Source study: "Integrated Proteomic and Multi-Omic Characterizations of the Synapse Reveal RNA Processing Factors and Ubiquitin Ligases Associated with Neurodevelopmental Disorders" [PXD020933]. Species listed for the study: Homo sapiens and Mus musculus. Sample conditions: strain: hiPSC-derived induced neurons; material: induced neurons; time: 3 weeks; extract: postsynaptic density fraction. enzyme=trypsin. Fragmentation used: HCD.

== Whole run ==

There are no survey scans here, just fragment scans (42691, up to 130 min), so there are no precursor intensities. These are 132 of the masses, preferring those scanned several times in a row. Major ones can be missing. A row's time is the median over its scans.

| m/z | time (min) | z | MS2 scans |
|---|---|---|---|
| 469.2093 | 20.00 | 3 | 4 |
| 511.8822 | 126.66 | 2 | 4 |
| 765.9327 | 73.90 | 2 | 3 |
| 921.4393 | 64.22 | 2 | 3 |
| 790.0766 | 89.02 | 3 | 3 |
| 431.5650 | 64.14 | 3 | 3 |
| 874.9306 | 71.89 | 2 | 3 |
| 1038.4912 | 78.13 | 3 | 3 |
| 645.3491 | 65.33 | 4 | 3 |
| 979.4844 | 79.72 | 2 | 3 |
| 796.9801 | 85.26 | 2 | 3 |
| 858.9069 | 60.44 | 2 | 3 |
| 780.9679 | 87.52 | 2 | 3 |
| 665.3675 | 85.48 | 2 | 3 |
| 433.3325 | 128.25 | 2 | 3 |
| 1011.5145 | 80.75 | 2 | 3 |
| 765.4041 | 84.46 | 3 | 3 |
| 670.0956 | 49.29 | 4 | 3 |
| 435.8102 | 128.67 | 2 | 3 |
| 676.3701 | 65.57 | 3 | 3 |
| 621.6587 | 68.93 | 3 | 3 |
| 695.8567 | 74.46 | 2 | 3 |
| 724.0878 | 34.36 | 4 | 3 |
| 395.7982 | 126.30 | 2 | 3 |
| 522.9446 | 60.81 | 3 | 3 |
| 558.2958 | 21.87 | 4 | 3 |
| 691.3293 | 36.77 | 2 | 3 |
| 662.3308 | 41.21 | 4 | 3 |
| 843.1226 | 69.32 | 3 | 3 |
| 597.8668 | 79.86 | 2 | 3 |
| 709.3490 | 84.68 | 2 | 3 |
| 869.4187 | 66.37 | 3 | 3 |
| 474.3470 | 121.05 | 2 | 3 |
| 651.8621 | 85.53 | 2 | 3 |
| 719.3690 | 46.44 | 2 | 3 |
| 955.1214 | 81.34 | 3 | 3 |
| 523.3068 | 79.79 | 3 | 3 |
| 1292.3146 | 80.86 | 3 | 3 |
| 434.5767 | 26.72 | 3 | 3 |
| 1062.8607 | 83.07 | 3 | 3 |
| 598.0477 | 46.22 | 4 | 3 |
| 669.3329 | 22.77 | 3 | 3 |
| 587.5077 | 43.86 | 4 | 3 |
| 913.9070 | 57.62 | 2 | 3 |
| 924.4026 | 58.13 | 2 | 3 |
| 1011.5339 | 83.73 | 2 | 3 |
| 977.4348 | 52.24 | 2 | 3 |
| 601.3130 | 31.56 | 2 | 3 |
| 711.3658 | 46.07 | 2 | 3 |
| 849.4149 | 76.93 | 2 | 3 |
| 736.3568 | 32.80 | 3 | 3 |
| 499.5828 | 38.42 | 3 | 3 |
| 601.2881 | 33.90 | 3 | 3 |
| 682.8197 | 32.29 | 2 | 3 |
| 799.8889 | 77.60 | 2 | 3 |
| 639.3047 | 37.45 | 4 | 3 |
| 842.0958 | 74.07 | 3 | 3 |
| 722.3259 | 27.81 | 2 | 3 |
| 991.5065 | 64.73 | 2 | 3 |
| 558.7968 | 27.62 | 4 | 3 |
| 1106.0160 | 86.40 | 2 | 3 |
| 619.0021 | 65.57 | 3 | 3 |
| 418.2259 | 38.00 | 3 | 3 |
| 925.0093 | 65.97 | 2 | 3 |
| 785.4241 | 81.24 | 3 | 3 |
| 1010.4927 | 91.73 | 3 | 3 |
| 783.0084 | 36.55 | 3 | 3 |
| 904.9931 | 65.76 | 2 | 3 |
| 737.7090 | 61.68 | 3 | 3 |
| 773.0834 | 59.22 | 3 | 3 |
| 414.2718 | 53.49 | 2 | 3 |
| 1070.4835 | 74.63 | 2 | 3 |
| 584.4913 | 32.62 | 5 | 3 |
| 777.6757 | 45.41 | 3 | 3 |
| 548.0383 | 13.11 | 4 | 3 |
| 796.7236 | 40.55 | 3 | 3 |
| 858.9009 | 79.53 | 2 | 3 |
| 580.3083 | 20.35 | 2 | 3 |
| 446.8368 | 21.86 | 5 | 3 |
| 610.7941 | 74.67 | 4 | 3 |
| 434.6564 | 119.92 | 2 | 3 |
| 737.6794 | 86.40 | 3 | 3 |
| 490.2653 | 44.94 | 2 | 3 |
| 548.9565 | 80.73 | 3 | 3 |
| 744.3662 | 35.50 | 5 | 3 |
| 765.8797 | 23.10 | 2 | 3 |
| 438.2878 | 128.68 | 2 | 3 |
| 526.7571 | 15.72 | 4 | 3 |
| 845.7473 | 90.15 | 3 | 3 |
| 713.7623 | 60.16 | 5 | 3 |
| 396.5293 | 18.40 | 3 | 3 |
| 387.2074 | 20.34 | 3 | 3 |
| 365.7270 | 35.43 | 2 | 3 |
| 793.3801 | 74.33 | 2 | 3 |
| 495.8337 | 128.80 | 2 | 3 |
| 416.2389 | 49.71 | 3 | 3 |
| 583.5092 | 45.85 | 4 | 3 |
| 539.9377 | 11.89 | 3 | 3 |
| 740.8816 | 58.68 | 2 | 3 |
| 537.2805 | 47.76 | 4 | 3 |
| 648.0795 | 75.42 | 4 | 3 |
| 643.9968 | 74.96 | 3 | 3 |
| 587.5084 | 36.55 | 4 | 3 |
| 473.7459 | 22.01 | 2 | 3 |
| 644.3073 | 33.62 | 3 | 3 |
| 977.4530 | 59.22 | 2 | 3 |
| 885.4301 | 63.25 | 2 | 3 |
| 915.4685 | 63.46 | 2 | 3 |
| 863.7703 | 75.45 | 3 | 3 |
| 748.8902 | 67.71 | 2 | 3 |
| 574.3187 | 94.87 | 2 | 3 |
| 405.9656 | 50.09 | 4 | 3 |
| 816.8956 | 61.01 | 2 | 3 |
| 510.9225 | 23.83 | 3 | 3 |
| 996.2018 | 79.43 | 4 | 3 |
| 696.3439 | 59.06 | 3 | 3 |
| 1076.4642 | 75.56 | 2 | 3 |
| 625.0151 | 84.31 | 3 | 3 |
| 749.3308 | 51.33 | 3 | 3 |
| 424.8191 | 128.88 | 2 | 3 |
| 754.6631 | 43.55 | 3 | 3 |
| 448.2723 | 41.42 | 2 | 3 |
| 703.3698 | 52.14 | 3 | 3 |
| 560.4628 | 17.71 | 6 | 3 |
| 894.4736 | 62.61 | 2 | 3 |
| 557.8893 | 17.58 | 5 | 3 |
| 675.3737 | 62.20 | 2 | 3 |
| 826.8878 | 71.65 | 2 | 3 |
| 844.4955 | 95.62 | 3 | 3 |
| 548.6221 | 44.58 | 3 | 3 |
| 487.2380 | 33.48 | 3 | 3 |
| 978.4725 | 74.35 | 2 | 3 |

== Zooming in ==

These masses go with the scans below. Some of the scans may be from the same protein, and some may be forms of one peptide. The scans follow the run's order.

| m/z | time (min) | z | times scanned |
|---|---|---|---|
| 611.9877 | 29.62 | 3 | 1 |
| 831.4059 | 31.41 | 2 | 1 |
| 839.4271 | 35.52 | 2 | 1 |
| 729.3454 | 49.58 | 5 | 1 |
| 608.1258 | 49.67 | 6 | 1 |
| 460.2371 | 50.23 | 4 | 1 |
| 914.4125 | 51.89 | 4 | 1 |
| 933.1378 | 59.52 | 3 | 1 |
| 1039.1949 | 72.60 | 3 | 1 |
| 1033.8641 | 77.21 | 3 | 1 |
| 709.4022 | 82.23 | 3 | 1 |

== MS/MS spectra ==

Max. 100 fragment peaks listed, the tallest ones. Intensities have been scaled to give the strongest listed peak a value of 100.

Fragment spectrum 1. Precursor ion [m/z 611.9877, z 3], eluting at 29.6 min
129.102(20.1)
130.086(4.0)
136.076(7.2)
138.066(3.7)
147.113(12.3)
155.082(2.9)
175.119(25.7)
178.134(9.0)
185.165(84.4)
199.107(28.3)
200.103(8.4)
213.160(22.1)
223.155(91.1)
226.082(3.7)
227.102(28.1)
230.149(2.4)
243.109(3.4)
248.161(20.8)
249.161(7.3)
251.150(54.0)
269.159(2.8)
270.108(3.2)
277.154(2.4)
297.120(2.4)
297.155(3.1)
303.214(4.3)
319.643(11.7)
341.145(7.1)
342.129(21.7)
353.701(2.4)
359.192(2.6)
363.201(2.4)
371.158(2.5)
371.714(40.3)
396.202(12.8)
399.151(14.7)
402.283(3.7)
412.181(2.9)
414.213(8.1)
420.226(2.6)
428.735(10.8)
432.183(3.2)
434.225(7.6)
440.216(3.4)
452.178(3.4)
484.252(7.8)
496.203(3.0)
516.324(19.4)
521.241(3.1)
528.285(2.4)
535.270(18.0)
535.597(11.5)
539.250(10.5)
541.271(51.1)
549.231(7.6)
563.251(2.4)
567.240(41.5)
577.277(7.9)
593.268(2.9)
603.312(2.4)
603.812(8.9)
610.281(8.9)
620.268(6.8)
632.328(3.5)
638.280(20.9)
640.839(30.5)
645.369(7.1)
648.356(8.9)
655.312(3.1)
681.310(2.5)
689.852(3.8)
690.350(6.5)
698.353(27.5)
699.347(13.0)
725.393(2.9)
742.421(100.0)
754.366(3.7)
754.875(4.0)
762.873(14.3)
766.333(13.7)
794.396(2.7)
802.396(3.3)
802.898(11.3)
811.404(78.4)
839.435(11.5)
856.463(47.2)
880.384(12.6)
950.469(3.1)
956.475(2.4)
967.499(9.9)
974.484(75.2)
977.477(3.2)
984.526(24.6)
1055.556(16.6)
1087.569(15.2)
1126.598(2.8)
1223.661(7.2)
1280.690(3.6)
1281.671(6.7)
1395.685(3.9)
Peak annotations: 742.421 is y(6); 185.165 is a(2); 811.404 is y(15)(2+); 541.271 is y(15)(3+); 856.463 is y(7); 567.240 is internal-PEDGPA; 371.714 is y(6)(2+); 640.839 is y(12)(2+); 199.107 is internal-PE-28; 227.102 is internal-PE; 698.353 is y(13)(2+); 175.119 is y(1); 984.526 is y(8); 213.160 is b(2); 342.129 is internal-PED; 516.324 is y(4); 1055.556 is y(9); 399.151 is internal-PEDG; 762.873 is y(14)(2+); 839.435 is y(7)-17; 428.735 is y(7)(2+); 967.499 is y(8)-17; 603.812 is y(11)-17(2+); 200.103 is internal-AQ; 484.252 is y(8)-17(2+); 1223.661 is y(11); 341.145 is internal-NPE; 645.369 is y(5); 690.350 is b(7)-18; 303.214 is y(2); 1395.685 is y(13); 754.366 is y(14)-17(2+); 402.283 is y(3); 632.328 is y(12)-17(2+); 243.109 is internal-QN; 440.216 is internal-PENV; 802.396 is y(15)-18(2+); 270.108 is internal-DGP; 297.155 is internal-GPAA; 496.203 is internal-PEDGP; 155.082 is internal-GP; 725.393 is y(6)-17; 1126.598 is y(10); 420.226 is y(7)-17(2+); 363.201 is y(6)-17(2+); 528.285 is y(9)(2+)
Plausible peptides:
* VIPEDGPAAQNPENVKR (prob. 0.99)
Protein: 2-oxoglutarate dehydrogenase complex component E1 (OGDH, Q02218)

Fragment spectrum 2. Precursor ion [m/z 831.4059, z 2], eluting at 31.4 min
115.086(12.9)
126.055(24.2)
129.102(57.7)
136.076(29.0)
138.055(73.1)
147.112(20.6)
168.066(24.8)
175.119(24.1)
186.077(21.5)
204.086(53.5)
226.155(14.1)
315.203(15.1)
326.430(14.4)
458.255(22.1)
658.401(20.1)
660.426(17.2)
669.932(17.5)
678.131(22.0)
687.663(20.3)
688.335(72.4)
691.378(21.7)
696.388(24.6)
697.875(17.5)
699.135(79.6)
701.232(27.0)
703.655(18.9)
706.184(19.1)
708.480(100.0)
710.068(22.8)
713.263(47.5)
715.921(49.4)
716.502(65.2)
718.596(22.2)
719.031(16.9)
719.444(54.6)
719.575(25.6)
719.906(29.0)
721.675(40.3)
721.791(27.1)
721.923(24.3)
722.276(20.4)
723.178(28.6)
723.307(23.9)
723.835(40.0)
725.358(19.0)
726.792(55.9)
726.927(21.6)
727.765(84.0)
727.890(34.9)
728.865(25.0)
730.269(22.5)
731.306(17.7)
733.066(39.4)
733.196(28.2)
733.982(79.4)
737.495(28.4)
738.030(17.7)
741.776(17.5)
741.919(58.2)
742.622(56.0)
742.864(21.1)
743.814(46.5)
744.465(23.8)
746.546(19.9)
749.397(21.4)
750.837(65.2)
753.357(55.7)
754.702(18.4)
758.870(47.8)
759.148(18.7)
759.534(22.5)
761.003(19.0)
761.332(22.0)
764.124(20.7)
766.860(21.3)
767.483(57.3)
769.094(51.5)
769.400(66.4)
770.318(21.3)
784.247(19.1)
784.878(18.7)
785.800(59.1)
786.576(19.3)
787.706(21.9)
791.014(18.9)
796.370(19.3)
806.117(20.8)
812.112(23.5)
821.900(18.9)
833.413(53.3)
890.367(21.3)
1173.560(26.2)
Peak annotations: no ion series assigned
Plausible peptides: no confident match

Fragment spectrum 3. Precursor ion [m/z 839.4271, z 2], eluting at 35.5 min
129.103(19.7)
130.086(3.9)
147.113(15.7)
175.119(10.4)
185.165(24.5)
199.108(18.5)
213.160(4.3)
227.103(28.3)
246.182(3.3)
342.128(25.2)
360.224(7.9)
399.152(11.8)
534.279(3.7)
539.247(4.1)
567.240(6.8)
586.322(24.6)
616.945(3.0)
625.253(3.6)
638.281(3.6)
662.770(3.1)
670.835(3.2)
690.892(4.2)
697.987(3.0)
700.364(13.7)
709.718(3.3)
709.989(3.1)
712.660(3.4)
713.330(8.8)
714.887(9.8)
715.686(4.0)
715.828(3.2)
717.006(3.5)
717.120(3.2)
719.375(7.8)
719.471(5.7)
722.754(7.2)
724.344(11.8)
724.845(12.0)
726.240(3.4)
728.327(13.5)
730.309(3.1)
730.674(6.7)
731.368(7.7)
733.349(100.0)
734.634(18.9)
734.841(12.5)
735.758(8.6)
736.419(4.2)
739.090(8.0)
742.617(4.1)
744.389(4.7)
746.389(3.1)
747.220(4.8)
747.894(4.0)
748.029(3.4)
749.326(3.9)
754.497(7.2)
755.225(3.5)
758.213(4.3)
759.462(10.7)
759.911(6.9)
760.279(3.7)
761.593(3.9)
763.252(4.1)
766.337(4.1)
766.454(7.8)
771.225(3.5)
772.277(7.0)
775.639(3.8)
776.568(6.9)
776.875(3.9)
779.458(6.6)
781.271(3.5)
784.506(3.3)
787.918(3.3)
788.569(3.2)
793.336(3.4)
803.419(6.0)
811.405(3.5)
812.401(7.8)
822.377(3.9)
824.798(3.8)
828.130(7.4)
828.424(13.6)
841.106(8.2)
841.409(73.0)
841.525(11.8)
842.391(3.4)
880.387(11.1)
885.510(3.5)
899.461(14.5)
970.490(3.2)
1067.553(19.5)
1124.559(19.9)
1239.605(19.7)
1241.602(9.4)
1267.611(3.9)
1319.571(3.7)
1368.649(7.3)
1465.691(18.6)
Relative to scan 1, this peptide measures about 156.10 Da lighter. The peaks in common include that scan's b(2). Moved by the same mass: scan 1's y(2) to 147.113 (y(1) here), y(3) to 246.182 (y(2) here), y(4) to 360.224 (y(3) here), y(6) to 586.322 (y(5) here), y(7) to 700.364 (y(6) here).
Peak annotations: 733.349 is y(14)(2+); 342.128 is internal-PED; 586.322 is y(5); 185.165 is a(2); 1124.559 is y(11); 129.103 is y(1)-18; 1239.605 is y(12); 1067.553 is y(10); 1465.691 is y(14); 147.113 is y(1); 899.461 is y(8); 700.364 is y(6); 828.424 is y(7); 724.845 is y(14)-17(2+); 724.344 is y(14)-18(2+); 399.152 is internal-PEDG; 360.224 is y(3); 1368.649 is y(13); 567.240 is internal-PEDGPA; 213.160 is b(2); 130.086 is y(1)-17; 534.279 is y(10)(2+); 811.405 is y(7)-17; 246.182 is y(2); 970.490 is y(9)
Plausible peptides:
* VIPEDGPAAQNPENVK (prob. 0.99)
Protein: 2-oxoglutarate dehydrogenase complex component E1 (OGDH, Q02218)

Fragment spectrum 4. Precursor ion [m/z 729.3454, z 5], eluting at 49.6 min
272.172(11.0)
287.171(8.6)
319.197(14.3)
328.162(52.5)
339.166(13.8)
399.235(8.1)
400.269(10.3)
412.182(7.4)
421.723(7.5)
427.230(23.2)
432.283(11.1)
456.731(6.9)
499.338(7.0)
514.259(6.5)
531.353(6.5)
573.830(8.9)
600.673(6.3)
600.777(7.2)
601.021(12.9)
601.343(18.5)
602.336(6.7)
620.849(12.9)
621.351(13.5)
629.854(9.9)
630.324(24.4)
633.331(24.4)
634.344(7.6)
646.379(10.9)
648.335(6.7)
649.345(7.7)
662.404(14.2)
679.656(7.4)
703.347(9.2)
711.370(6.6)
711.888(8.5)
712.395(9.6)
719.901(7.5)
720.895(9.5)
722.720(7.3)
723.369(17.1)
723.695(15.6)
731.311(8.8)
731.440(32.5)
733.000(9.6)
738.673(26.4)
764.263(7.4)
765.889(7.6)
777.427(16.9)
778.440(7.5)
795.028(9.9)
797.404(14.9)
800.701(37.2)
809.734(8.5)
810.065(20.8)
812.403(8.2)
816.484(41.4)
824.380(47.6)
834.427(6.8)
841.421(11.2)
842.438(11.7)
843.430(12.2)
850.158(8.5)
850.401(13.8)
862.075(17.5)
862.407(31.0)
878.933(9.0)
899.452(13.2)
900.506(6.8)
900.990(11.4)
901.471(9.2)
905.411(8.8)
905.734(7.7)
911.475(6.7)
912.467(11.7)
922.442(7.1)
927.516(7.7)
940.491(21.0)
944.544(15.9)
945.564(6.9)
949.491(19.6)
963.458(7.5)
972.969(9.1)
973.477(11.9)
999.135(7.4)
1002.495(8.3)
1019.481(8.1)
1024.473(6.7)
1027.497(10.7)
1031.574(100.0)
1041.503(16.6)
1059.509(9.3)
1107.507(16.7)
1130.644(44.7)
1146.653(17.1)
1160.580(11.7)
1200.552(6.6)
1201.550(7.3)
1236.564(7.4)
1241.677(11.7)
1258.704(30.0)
Peak annotations: 824.380 is y(19)(3+); 800.701 is y(18)(3+); 862.407 is y(20)(3+) M+1; 738.673 is y(17)(3+); 630.324 is b(5)-18; 940.491 is y(7); 862.075 is y(20)(3+); 777.427 is y(6); 1107.507 is y(17)(2+); 1041.503 is b(9)-18; 662.404 is y(5); 339.166 is b(3)-18; 850.401 is b(14)-18(2+); 1160.580 is y(9); 912.467 is b(8)-18; 841.421 is b(7)-18; 272.172 is y(2); 1027.497 is y(16)(2+); 400.269 is y(3); 1059.509 is b(9); 765.889 is y(12)(2+); 963.458 is y(15)(2+); 412.182 is internal-PNAE; 999.135 is y(24)(3+); 499.338 is y(4); 456.731 is b(8)-18(2+); 834.427 is y(13)(2+); 648.335 is b(5); 1200.552 is y(18)(2+)
Plausible peptides:
* EVQKYPNAELAWC(cam)QEEHKNQGYYDYVKPR (prob. 0.99)
Protein: 2-oxoglutarate dehydrogenase complex component E1 (OGDH, Q02218)
Looks chimeric with: AQQVSQGLDVLTAK [z=2] - 319.197 is y(3); 328.162 is b(3); 427.230 is b(4); 432.283 is y(4); 514.259 is b(5); 531.353 is y(5); 646.379 is y(6); 816.484 is y(8); 944.544 is y(9); 1031.574 is y(10); 1130.644 is y(11); 1258.704 is y(12)

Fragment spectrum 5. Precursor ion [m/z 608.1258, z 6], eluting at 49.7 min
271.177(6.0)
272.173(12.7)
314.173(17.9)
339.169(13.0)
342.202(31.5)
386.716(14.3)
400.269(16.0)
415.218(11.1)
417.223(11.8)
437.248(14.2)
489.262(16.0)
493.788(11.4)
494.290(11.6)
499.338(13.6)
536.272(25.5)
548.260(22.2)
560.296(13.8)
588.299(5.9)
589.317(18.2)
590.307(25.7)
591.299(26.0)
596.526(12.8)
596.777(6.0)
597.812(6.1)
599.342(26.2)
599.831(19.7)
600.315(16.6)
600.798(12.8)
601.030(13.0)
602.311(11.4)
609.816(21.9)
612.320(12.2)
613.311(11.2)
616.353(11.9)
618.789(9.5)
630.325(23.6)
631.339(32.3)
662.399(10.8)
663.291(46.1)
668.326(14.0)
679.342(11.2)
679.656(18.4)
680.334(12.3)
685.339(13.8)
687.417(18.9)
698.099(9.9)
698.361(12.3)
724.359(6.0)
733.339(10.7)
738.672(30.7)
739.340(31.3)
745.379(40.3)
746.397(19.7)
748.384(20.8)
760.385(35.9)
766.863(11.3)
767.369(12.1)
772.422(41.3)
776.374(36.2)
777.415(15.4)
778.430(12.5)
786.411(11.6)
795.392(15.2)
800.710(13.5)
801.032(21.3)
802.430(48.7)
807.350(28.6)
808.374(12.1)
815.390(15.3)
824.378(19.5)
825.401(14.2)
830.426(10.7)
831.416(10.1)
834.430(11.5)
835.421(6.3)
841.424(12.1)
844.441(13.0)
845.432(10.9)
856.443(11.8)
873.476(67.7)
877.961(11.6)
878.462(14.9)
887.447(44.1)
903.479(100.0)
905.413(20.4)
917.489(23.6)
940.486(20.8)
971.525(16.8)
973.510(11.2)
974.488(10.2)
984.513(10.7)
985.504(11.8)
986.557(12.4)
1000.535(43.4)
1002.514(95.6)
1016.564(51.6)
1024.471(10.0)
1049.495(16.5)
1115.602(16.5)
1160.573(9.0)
Peak annotations: 745.379 is b(6); 760.385 is y(6)-17; 738.672 is y(17)(3+); 630.325 is b(5)-18; 940.486 is y(7); 824.378 is y(19)(3+); 314.173 is y(7)(3+); 400.269 is y(3); 777.415 is y(6); 825.401 is y(13)-18(2+); 685.339 is y(16)(3+); 499.338 is y(4); 800.710 is y(18)(3+); 339.169 is b(3)-18; 272.173 is y(2); 841.424 is b(7)-18; 834.430 is y(13)(2+); 613.311 is b(11)-18(2+); 662.399 is y(5); 1160.573 is y(9)
Plausible peptides:
* EVQKYPNAELAWC(cam)QEEHKNQGYYDYVKPR as its M+1 isotope (prob. 0.85)
* other (prob. 0.15)
Protein: 2-oxoglutarate dehydrogenase complex component E1 (OGDH, Q02218)

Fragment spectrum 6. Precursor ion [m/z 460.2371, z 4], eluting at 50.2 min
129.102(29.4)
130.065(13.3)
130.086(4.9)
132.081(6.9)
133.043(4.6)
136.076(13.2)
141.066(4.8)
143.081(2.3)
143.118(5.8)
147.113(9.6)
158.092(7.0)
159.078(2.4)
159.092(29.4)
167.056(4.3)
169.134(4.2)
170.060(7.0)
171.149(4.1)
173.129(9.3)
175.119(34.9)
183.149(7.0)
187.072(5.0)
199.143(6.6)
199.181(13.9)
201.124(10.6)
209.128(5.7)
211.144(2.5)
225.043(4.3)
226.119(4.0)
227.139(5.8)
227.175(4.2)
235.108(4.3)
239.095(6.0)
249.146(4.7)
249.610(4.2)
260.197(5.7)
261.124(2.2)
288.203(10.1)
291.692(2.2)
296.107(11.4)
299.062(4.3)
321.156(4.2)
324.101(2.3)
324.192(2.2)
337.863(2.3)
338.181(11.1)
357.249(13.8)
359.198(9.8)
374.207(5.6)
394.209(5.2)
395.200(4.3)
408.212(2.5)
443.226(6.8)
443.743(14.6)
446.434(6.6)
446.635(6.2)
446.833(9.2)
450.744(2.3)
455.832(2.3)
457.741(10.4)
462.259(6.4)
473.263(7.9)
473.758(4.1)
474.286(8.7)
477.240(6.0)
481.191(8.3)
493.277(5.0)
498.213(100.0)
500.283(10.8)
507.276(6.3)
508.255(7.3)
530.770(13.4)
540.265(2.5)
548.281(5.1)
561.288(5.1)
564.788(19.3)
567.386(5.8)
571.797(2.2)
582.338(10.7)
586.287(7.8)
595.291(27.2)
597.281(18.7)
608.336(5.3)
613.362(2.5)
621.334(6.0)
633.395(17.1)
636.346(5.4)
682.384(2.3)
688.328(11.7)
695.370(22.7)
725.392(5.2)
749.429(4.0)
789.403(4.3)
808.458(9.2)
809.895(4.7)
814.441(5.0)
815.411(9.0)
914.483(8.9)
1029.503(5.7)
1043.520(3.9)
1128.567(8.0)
Peak annotations: 498.213 is y(3); 175.119 is y(1); 564.788 is b(10)(2+); 597.281 is y(4); 136.076 is imm. Y; 338.181 is y(2); 457.741 is b(8)(2+); 815.411 is b(7); 914.483 is b(8); 481.191 is y(3)-17; 1128.567 is b(10); 158.092 is y(1)-17; 507.276 is b(9)(2+); 621.334 is b(11)(2+); 133.043 is imm. C(cam); 249.610 is y(3)(2+); 321.156 is y(2)-17; 408.212 is b(7)(2+)
Plausible peptides:
* STFHKDVVVDLVC(cam)YR (prob. 0.99)
Protein: 2-oxoglutarate dehydrogenase complex component E1 (OGDH, Q02218)

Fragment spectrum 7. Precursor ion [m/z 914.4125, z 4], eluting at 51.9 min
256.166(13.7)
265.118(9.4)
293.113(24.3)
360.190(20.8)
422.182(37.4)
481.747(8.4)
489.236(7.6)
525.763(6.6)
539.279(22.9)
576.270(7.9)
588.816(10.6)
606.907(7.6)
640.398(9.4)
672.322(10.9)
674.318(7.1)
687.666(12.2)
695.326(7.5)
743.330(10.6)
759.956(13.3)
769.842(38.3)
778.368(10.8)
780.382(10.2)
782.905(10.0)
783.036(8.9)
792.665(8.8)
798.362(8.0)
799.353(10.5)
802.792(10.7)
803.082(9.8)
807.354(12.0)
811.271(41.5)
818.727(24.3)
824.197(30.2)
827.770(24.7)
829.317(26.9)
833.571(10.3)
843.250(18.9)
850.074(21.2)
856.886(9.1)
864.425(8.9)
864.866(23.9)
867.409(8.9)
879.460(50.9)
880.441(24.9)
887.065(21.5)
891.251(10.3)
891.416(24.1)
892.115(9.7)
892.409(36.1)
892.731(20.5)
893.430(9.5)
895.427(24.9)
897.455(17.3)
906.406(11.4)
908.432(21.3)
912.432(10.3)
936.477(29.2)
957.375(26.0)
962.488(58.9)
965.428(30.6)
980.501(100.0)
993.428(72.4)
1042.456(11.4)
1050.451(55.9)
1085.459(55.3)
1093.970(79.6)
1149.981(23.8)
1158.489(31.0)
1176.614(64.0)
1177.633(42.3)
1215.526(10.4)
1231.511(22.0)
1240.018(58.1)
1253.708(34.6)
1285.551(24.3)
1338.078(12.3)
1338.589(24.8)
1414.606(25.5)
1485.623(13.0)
Peak annotations: 980.501 is b(9); 1093.970 is y(19)(2+); 993.428 is y(17)(2+); 1176.614 is b(11); 962.488 is b(9)-18; 1240.018 is y(21)(2+); 1050.451 is y(18)(2+); 1085.459 is y(8); 879.460 is b(8); 422.182 is y(3); 1158.489 is y(20)(2+); 829.317 is y(6); 957.375 is y(7); 1414.606 is y(11); 1338.589 is y(23)(2+) M+1; 293.113 is internal-YE; 1285.551 is y(10); 864.866 is y(14)(2+); 1149.981 is y(20)-17(2+); 539.279 is b(10)(2+); 1231.511 is y(21)-17(2+); 360.190 is internal-PVY; 256.166 is b(3); 1485.623 is y(12); 1338.078 is y(23)(2+); 807.354 is y(13)(2+); 588.816 is b(11)(2+); 780.382 is b(7); 265.118 is internal-YE-28; 481.747 is b(9)-18(2+); 576.270 is internal-PVYES; 489.236 is internal-PVYE
Plausible peptides:
* AIALC(cam)HNVTPVYESNGVTDQAEAEKQYEDSC(cam)R (prob. 0.90)
Protein: Probable phospholipid-transporting ATPase IIA (ATP9A, O75110)

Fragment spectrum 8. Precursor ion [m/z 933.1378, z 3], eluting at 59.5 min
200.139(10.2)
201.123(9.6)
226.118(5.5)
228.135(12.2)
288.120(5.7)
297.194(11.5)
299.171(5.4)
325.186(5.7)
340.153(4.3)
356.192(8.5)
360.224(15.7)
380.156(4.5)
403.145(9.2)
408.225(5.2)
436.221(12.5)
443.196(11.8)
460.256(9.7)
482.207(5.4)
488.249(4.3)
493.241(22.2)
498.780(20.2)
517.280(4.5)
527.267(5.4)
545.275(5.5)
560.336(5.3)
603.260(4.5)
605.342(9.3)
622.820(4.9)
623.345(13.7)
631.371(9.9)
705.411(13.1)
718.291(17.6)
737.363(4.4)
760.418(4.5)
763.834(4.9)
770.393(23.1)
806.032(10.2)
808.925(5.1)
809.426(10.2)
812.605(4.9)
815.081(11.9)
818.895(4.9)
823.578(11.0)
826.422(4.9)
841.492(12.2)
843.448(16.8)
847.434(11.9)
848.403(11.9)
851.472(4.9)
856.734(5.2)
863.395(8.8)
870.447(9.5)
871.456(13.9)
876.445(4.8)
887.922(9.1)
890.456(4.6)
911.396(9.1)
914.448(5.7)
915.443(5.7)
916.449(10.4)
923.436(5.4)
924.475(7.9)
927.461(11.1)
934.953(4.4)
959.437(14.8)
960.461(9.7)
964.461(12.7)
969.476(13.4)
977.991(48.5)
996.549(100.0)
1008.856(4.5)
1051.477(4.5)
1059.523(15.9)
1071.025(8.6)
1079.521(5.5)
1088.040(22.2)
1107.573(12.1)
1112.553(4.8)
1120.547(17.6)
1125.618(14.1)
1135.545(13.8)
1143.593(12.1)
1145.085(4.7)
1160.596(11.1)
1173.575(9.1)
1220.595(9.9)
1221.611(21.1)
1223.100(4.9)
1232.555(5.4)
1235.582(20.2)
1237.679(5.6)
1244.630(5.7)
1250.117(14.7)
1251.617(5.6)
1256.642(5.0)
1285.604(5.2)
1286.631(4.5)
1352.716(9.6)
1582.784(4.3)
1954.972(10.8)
Peak annotations: 996.549 is y(10); 977.991 is y(19)(2+); 493.241 is b(6)-17; 1088.040 is y(21)(2+); 1221.611 is y(24)(2+); 498.780 is y(10)(2+); 843.448 is b(9); 1059.523 is y(20)(2+); 1250.117 is y(25)(2+); 623.345 is b(7); 969.476 is y(19)-17(2+); 705.411 is y(7); 436.221 is b(5)-17; 228.135 is internal-GLG; 1107.573 is y(11)-17; 927.461 is precursor-17(3+); 1954.972 is y(19); 1352.716 is y(13); 605.342 is b(7)-18; 356.192 is b(4); 325.186 is internal-GPGL; 1237.679 is y(12); 1079.521 is y(21)-17(2+); 299.171 is b(3); 826.422 is b(9)-17; 603.260 is internal-PTSSTE; 1582.784 is y(15); 488.249 is internal-PGLGY
Plausible peptides:
* GLQGPGLGYPTSSTEDLQPGHSSASLIK (prob. 0.90)
Protein: UPF0606 protein KIAA1549 (KIAA1549, Q9HCM3)

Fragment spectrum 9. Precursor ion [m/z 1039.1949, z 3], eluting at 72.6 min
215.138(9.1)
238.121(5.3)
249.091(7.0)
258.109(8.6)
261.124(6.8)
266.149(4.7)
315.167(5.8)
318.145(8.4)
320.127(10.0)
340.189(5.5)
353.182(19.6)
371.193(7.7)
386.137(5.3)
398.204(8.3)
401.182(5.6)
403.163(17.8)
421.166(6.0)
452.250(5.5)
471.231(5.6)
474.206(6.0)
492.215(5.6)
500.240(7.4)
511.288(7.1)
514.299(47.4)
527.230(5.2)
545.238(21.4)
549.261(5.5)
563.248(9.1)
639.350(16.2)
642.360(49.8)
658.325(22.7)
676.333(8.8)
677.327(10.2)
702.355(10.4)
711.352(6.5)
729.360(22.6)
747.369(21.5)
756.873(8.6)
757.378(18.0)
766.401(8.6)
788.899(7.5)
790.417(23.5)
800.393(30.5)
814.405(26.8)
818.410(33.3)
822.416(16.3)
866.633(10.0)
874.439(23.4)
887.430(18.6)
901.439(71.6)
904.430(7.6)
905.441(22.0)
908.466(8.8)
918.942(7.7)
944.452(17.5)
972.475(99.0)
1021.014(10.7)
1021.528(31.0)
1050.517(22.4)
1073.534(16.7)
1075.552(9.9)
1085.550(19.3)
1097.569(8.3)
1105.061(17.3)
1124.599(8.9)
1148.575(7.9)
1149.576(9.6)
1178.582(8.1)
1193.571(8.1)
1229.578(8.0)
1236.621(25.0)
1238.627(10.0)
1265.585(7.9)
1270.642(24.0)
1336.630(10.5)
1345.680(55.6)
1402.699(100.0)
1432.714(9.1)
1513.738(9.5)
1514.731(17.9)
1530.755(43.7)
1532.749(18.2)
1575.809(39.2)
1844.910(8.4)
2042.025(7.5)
Peak annotations: 1402.699 is y(13); 972.475 is y(9); 901.439 is y(8); 1345.680 is y(12); 642.360 is y(5); 514.299 is y(4); 1530.755 is y(14); 818.410 is b(9); 800.393 is b(9)-18; 814.405 is y(7); 790.417 is a(9); 658.325 is b(7)-18; 729.360 is b(8)-18; 905.441 is b(10); 747.369 is b(8); 545.238 is b(6)-18; 353.182 is internal-SPAP; 1085.550 is y(10); 887.430 is b(10)-18; 757.378 is y(6); 1514.731 is y(14)-17 M+1; 403.163 is b(4)-18; 1105.061 is y(21)(2+); 1073.534 is b(12); 822.416 is y(15)(2+); 639.350 is internal-PVSNLQ; 1021.014 is y(19)(2+); 320.127 is b(3); 1513.738 is y(14)-17; 563.248 is b(6); 676.333 is b(7); 756.873 is y(14)-18(2+); 1844.910 is y(17); 318.145 is internal-GPY; 398.204 is internal-PVSN; 1148.575 is y(22)(2+); 511.288 is internal-PVSNL; 249.091 is b(2); 261.124 is internal-PY; 474.206 is b(5)-18; 315.167 is internal-SNL; 492.215 is b(5); 340.189 is internal-PLE; 452.250 is internal-PAPVS; 266.149 is internal-PAP
Plausible peptides:
* TM(ox)ATAALAASPAPVSNLQGPYLASGDQPLER as its M+2 isotope (prob. 0.99)
Protein: Voltage-dependent L-type calcium channel subunit beta-1 (CACNB1, Q02641)

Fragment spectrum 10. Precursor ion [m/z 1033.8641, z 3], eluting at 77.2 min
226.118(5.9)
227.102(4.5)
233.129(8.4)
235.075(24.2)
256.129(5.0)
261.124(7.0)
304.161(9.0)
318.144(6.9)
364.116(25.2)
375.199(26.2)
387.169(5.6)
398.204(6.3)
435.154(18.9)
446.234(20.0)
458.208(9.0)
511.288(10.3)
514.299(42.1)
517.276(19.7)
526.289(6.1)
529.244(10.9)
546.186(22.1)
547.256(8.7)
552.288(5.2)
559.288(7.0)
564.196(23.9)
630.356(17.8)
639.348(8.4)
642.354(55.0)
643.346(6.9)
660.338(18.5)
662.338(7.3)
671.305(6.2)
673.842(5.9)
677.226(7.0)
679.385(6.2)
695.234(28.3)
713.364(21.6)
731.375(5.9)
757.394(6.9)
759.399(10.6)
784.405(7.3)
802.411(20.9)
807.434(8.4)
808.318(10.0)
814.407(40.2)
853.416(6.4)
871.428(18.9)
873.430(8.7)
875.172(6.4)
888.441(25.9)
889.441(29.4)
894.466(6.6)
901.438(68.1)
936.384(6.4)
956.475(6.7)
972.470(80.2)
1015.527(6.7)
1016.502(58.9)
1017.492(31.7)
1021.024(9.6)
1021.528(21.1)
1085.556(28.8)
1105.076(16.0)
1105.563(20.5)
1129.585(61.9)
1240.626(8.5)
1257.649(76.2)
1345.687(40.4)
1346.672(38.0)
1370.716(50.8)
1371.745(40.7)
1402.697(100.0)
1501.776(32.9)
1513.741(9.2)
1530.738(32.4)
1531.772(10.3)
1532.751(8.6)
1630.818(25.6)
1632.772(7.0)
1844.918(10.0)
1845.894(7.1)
Peak annotations: 1402.697 is y(13); 972.470 is y(9); 901.438 is y(8); 642.354 is y(5); 514.299 is y(4); 1345.687 is y(12); 814.407 is y(7); 1530.738 is y(14); 889.441 is b(10); 1085.556 is y(10); 713.364 is b(8)-18; 1021.528 is y(19)(2+) M+1; 802.411 is b(9); 871.428 is b(10)-18; 660.338 is b(7); 1105.076 is y(21)(2+); 529.244 is b(6)-18; 511.288 is internal-PVSNL; 1844.918 is y(17); 1021.024 is y(19)(2+); 1513.741 is y(14)-17; 304.161 is y(2); 458.208 is b(5)-18; 547.256 is b(6); 233.129 is internal-PY-28; 639.348 is internal-PVSNLQ; 784.405 is b(9)-18; 261.124 is internal-PY; 318.144 is internal-GPY; 757.394 is y(6); 398.204 is internal-PVSN; 731.375 is b(8); 226.118 is internal-QP; 387.169 is b(4)-18; 256.129 is internal-ASP
Plausible peptides:
* TMATAALAASPAPVSNLQGPYLASGDQPLER as its M+2 isotope (prob. 0.90)
* TMATAALAASPAPVSN(deam)LQGPYLASGDQPLER as its M+1 isotope (prob. 0.05)
Protein: Voltage-dependent L-type calcium channel subunit beta-1 (CACNB1, Q02641)

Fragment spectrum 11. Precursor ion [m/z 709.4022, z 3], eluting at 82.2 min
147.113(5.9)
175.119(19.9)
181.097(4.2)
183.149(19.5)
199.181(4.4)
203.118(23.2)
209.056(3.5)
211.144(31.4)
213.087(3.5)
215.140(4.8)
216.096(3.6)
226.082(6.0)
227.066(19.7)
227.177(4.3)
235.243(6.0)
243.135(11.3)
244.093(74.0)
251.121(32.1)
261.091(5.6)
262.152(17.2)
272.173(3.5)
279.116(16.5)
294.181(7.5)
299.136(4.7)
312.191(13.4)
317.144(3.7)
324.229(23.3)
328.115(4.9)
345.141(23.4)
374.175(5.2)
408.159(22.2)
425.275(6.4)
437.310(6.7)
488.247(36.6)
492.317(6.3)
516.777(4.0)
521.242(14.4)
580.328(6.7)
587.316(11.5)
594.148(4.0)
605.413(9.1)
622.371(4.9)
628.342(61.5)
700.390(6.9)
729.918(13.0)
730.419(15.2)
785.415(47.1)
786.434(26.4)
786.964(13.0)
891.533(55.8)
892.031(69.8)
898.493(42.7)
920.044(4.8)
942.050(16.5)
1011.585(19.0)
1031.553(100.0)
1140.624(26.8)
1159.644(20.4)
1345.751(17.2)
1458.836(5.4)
Peak annotations: 1031.553 is y(9); 244.093 is b(2); 892.031 is y(16)(2+) M+1; 891.533 is y(16)(2+); 488.247 is y(4); 211.144 is internal-PL; 345.141 is b(3); 324.229 is internal-PLI; 1159.644 is y(10); 175.119 is y(1); 227.066 is b(2)-17; 183.149 is internal-PL-28; 262.152 is y(2); 1345.751 is y(12); 942.050 is y(17)(2+); 730.419 is y(13)(2+) M+1; 312.191 is internal-TPL; 729.918 is y(13)(2+); 587.316 is y(5); 294.181 is internal-TPL-18; 437.310 is internal-PLIL; 580.328 is y(10)(2+); 425.275 is internal-TPLI; 226.082 is b(2)-18; 1458.836 is y(13); 328.115 is b(3)-17; 199.181 is internal-LI-28; 227.177 is internal-LI; 317.144 is a(3); 216.096 is a(2)
Plausible peptides:
* DQTPLILSVKPSFLVPESR (prob. 0.99)
Protein: UPF0606 protein KIAA1549 (KIAA1549, Q9HCM3)

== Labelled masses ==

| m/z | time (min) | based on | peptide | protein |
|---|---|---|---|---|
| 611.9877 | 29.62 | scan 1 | VIPEDGPAAQNPENVKR | OGDH |
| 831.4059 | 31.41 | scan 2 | unknown | - |
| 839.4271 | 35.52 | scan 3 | VIPEDGPAAQNPENVK | OGDH |
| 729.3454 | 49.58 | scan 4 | EVQKYPNAELAWC(cam)QEEHKNQGYYDYVKPR | OGDH |
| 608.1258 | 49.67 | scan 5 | EVQKYPNAELAWC(cam)QEEHKNQGYYDYVKPR as its M+1 isotope | OGDH |
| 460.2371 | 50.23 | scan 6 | STFHKDVVVDLVC(cam)YR | OGDH |
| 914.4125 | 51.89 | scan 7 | AIALC(cam)HNVTPVYESNGVTDQAEAEKQYEDSC(cam)R | ATP9A |
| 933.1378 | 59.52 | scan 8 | GLQGPGLGYPTSSTEDLQPGHSSASLIK | KIAA1549 |
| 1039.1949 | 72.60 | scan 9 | TM(ox)ATAALAASPAPVSNLQGPYLASGDQPLER as its M+2 isotope | CACNB1 |
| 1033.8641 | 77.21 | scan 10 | TMATAALAASPAPVSNLQGPYLASGDQPLER as its M+2 isotope | CACNB1 |
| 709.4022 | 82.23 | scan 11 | DQTPLILSVKPSFLVPESR | KIAA1549 |

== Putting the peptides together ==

- Scans 1, 3, 4, 5 and 6: 4 peptides of 2-oxoglutarate dehydrogenase complex component E1 (OGDH, Q02218). These scans cover residues 495-509, 884-900 and 944-972 of its 1023 residues.
- Scans 8 and 11: 2 peptides of UPF0606 protein KIAA1549 (KIAA1549, Q9HCM3). These scans cover residues 1025-1043 and 1902-1929 of its 1950 residues.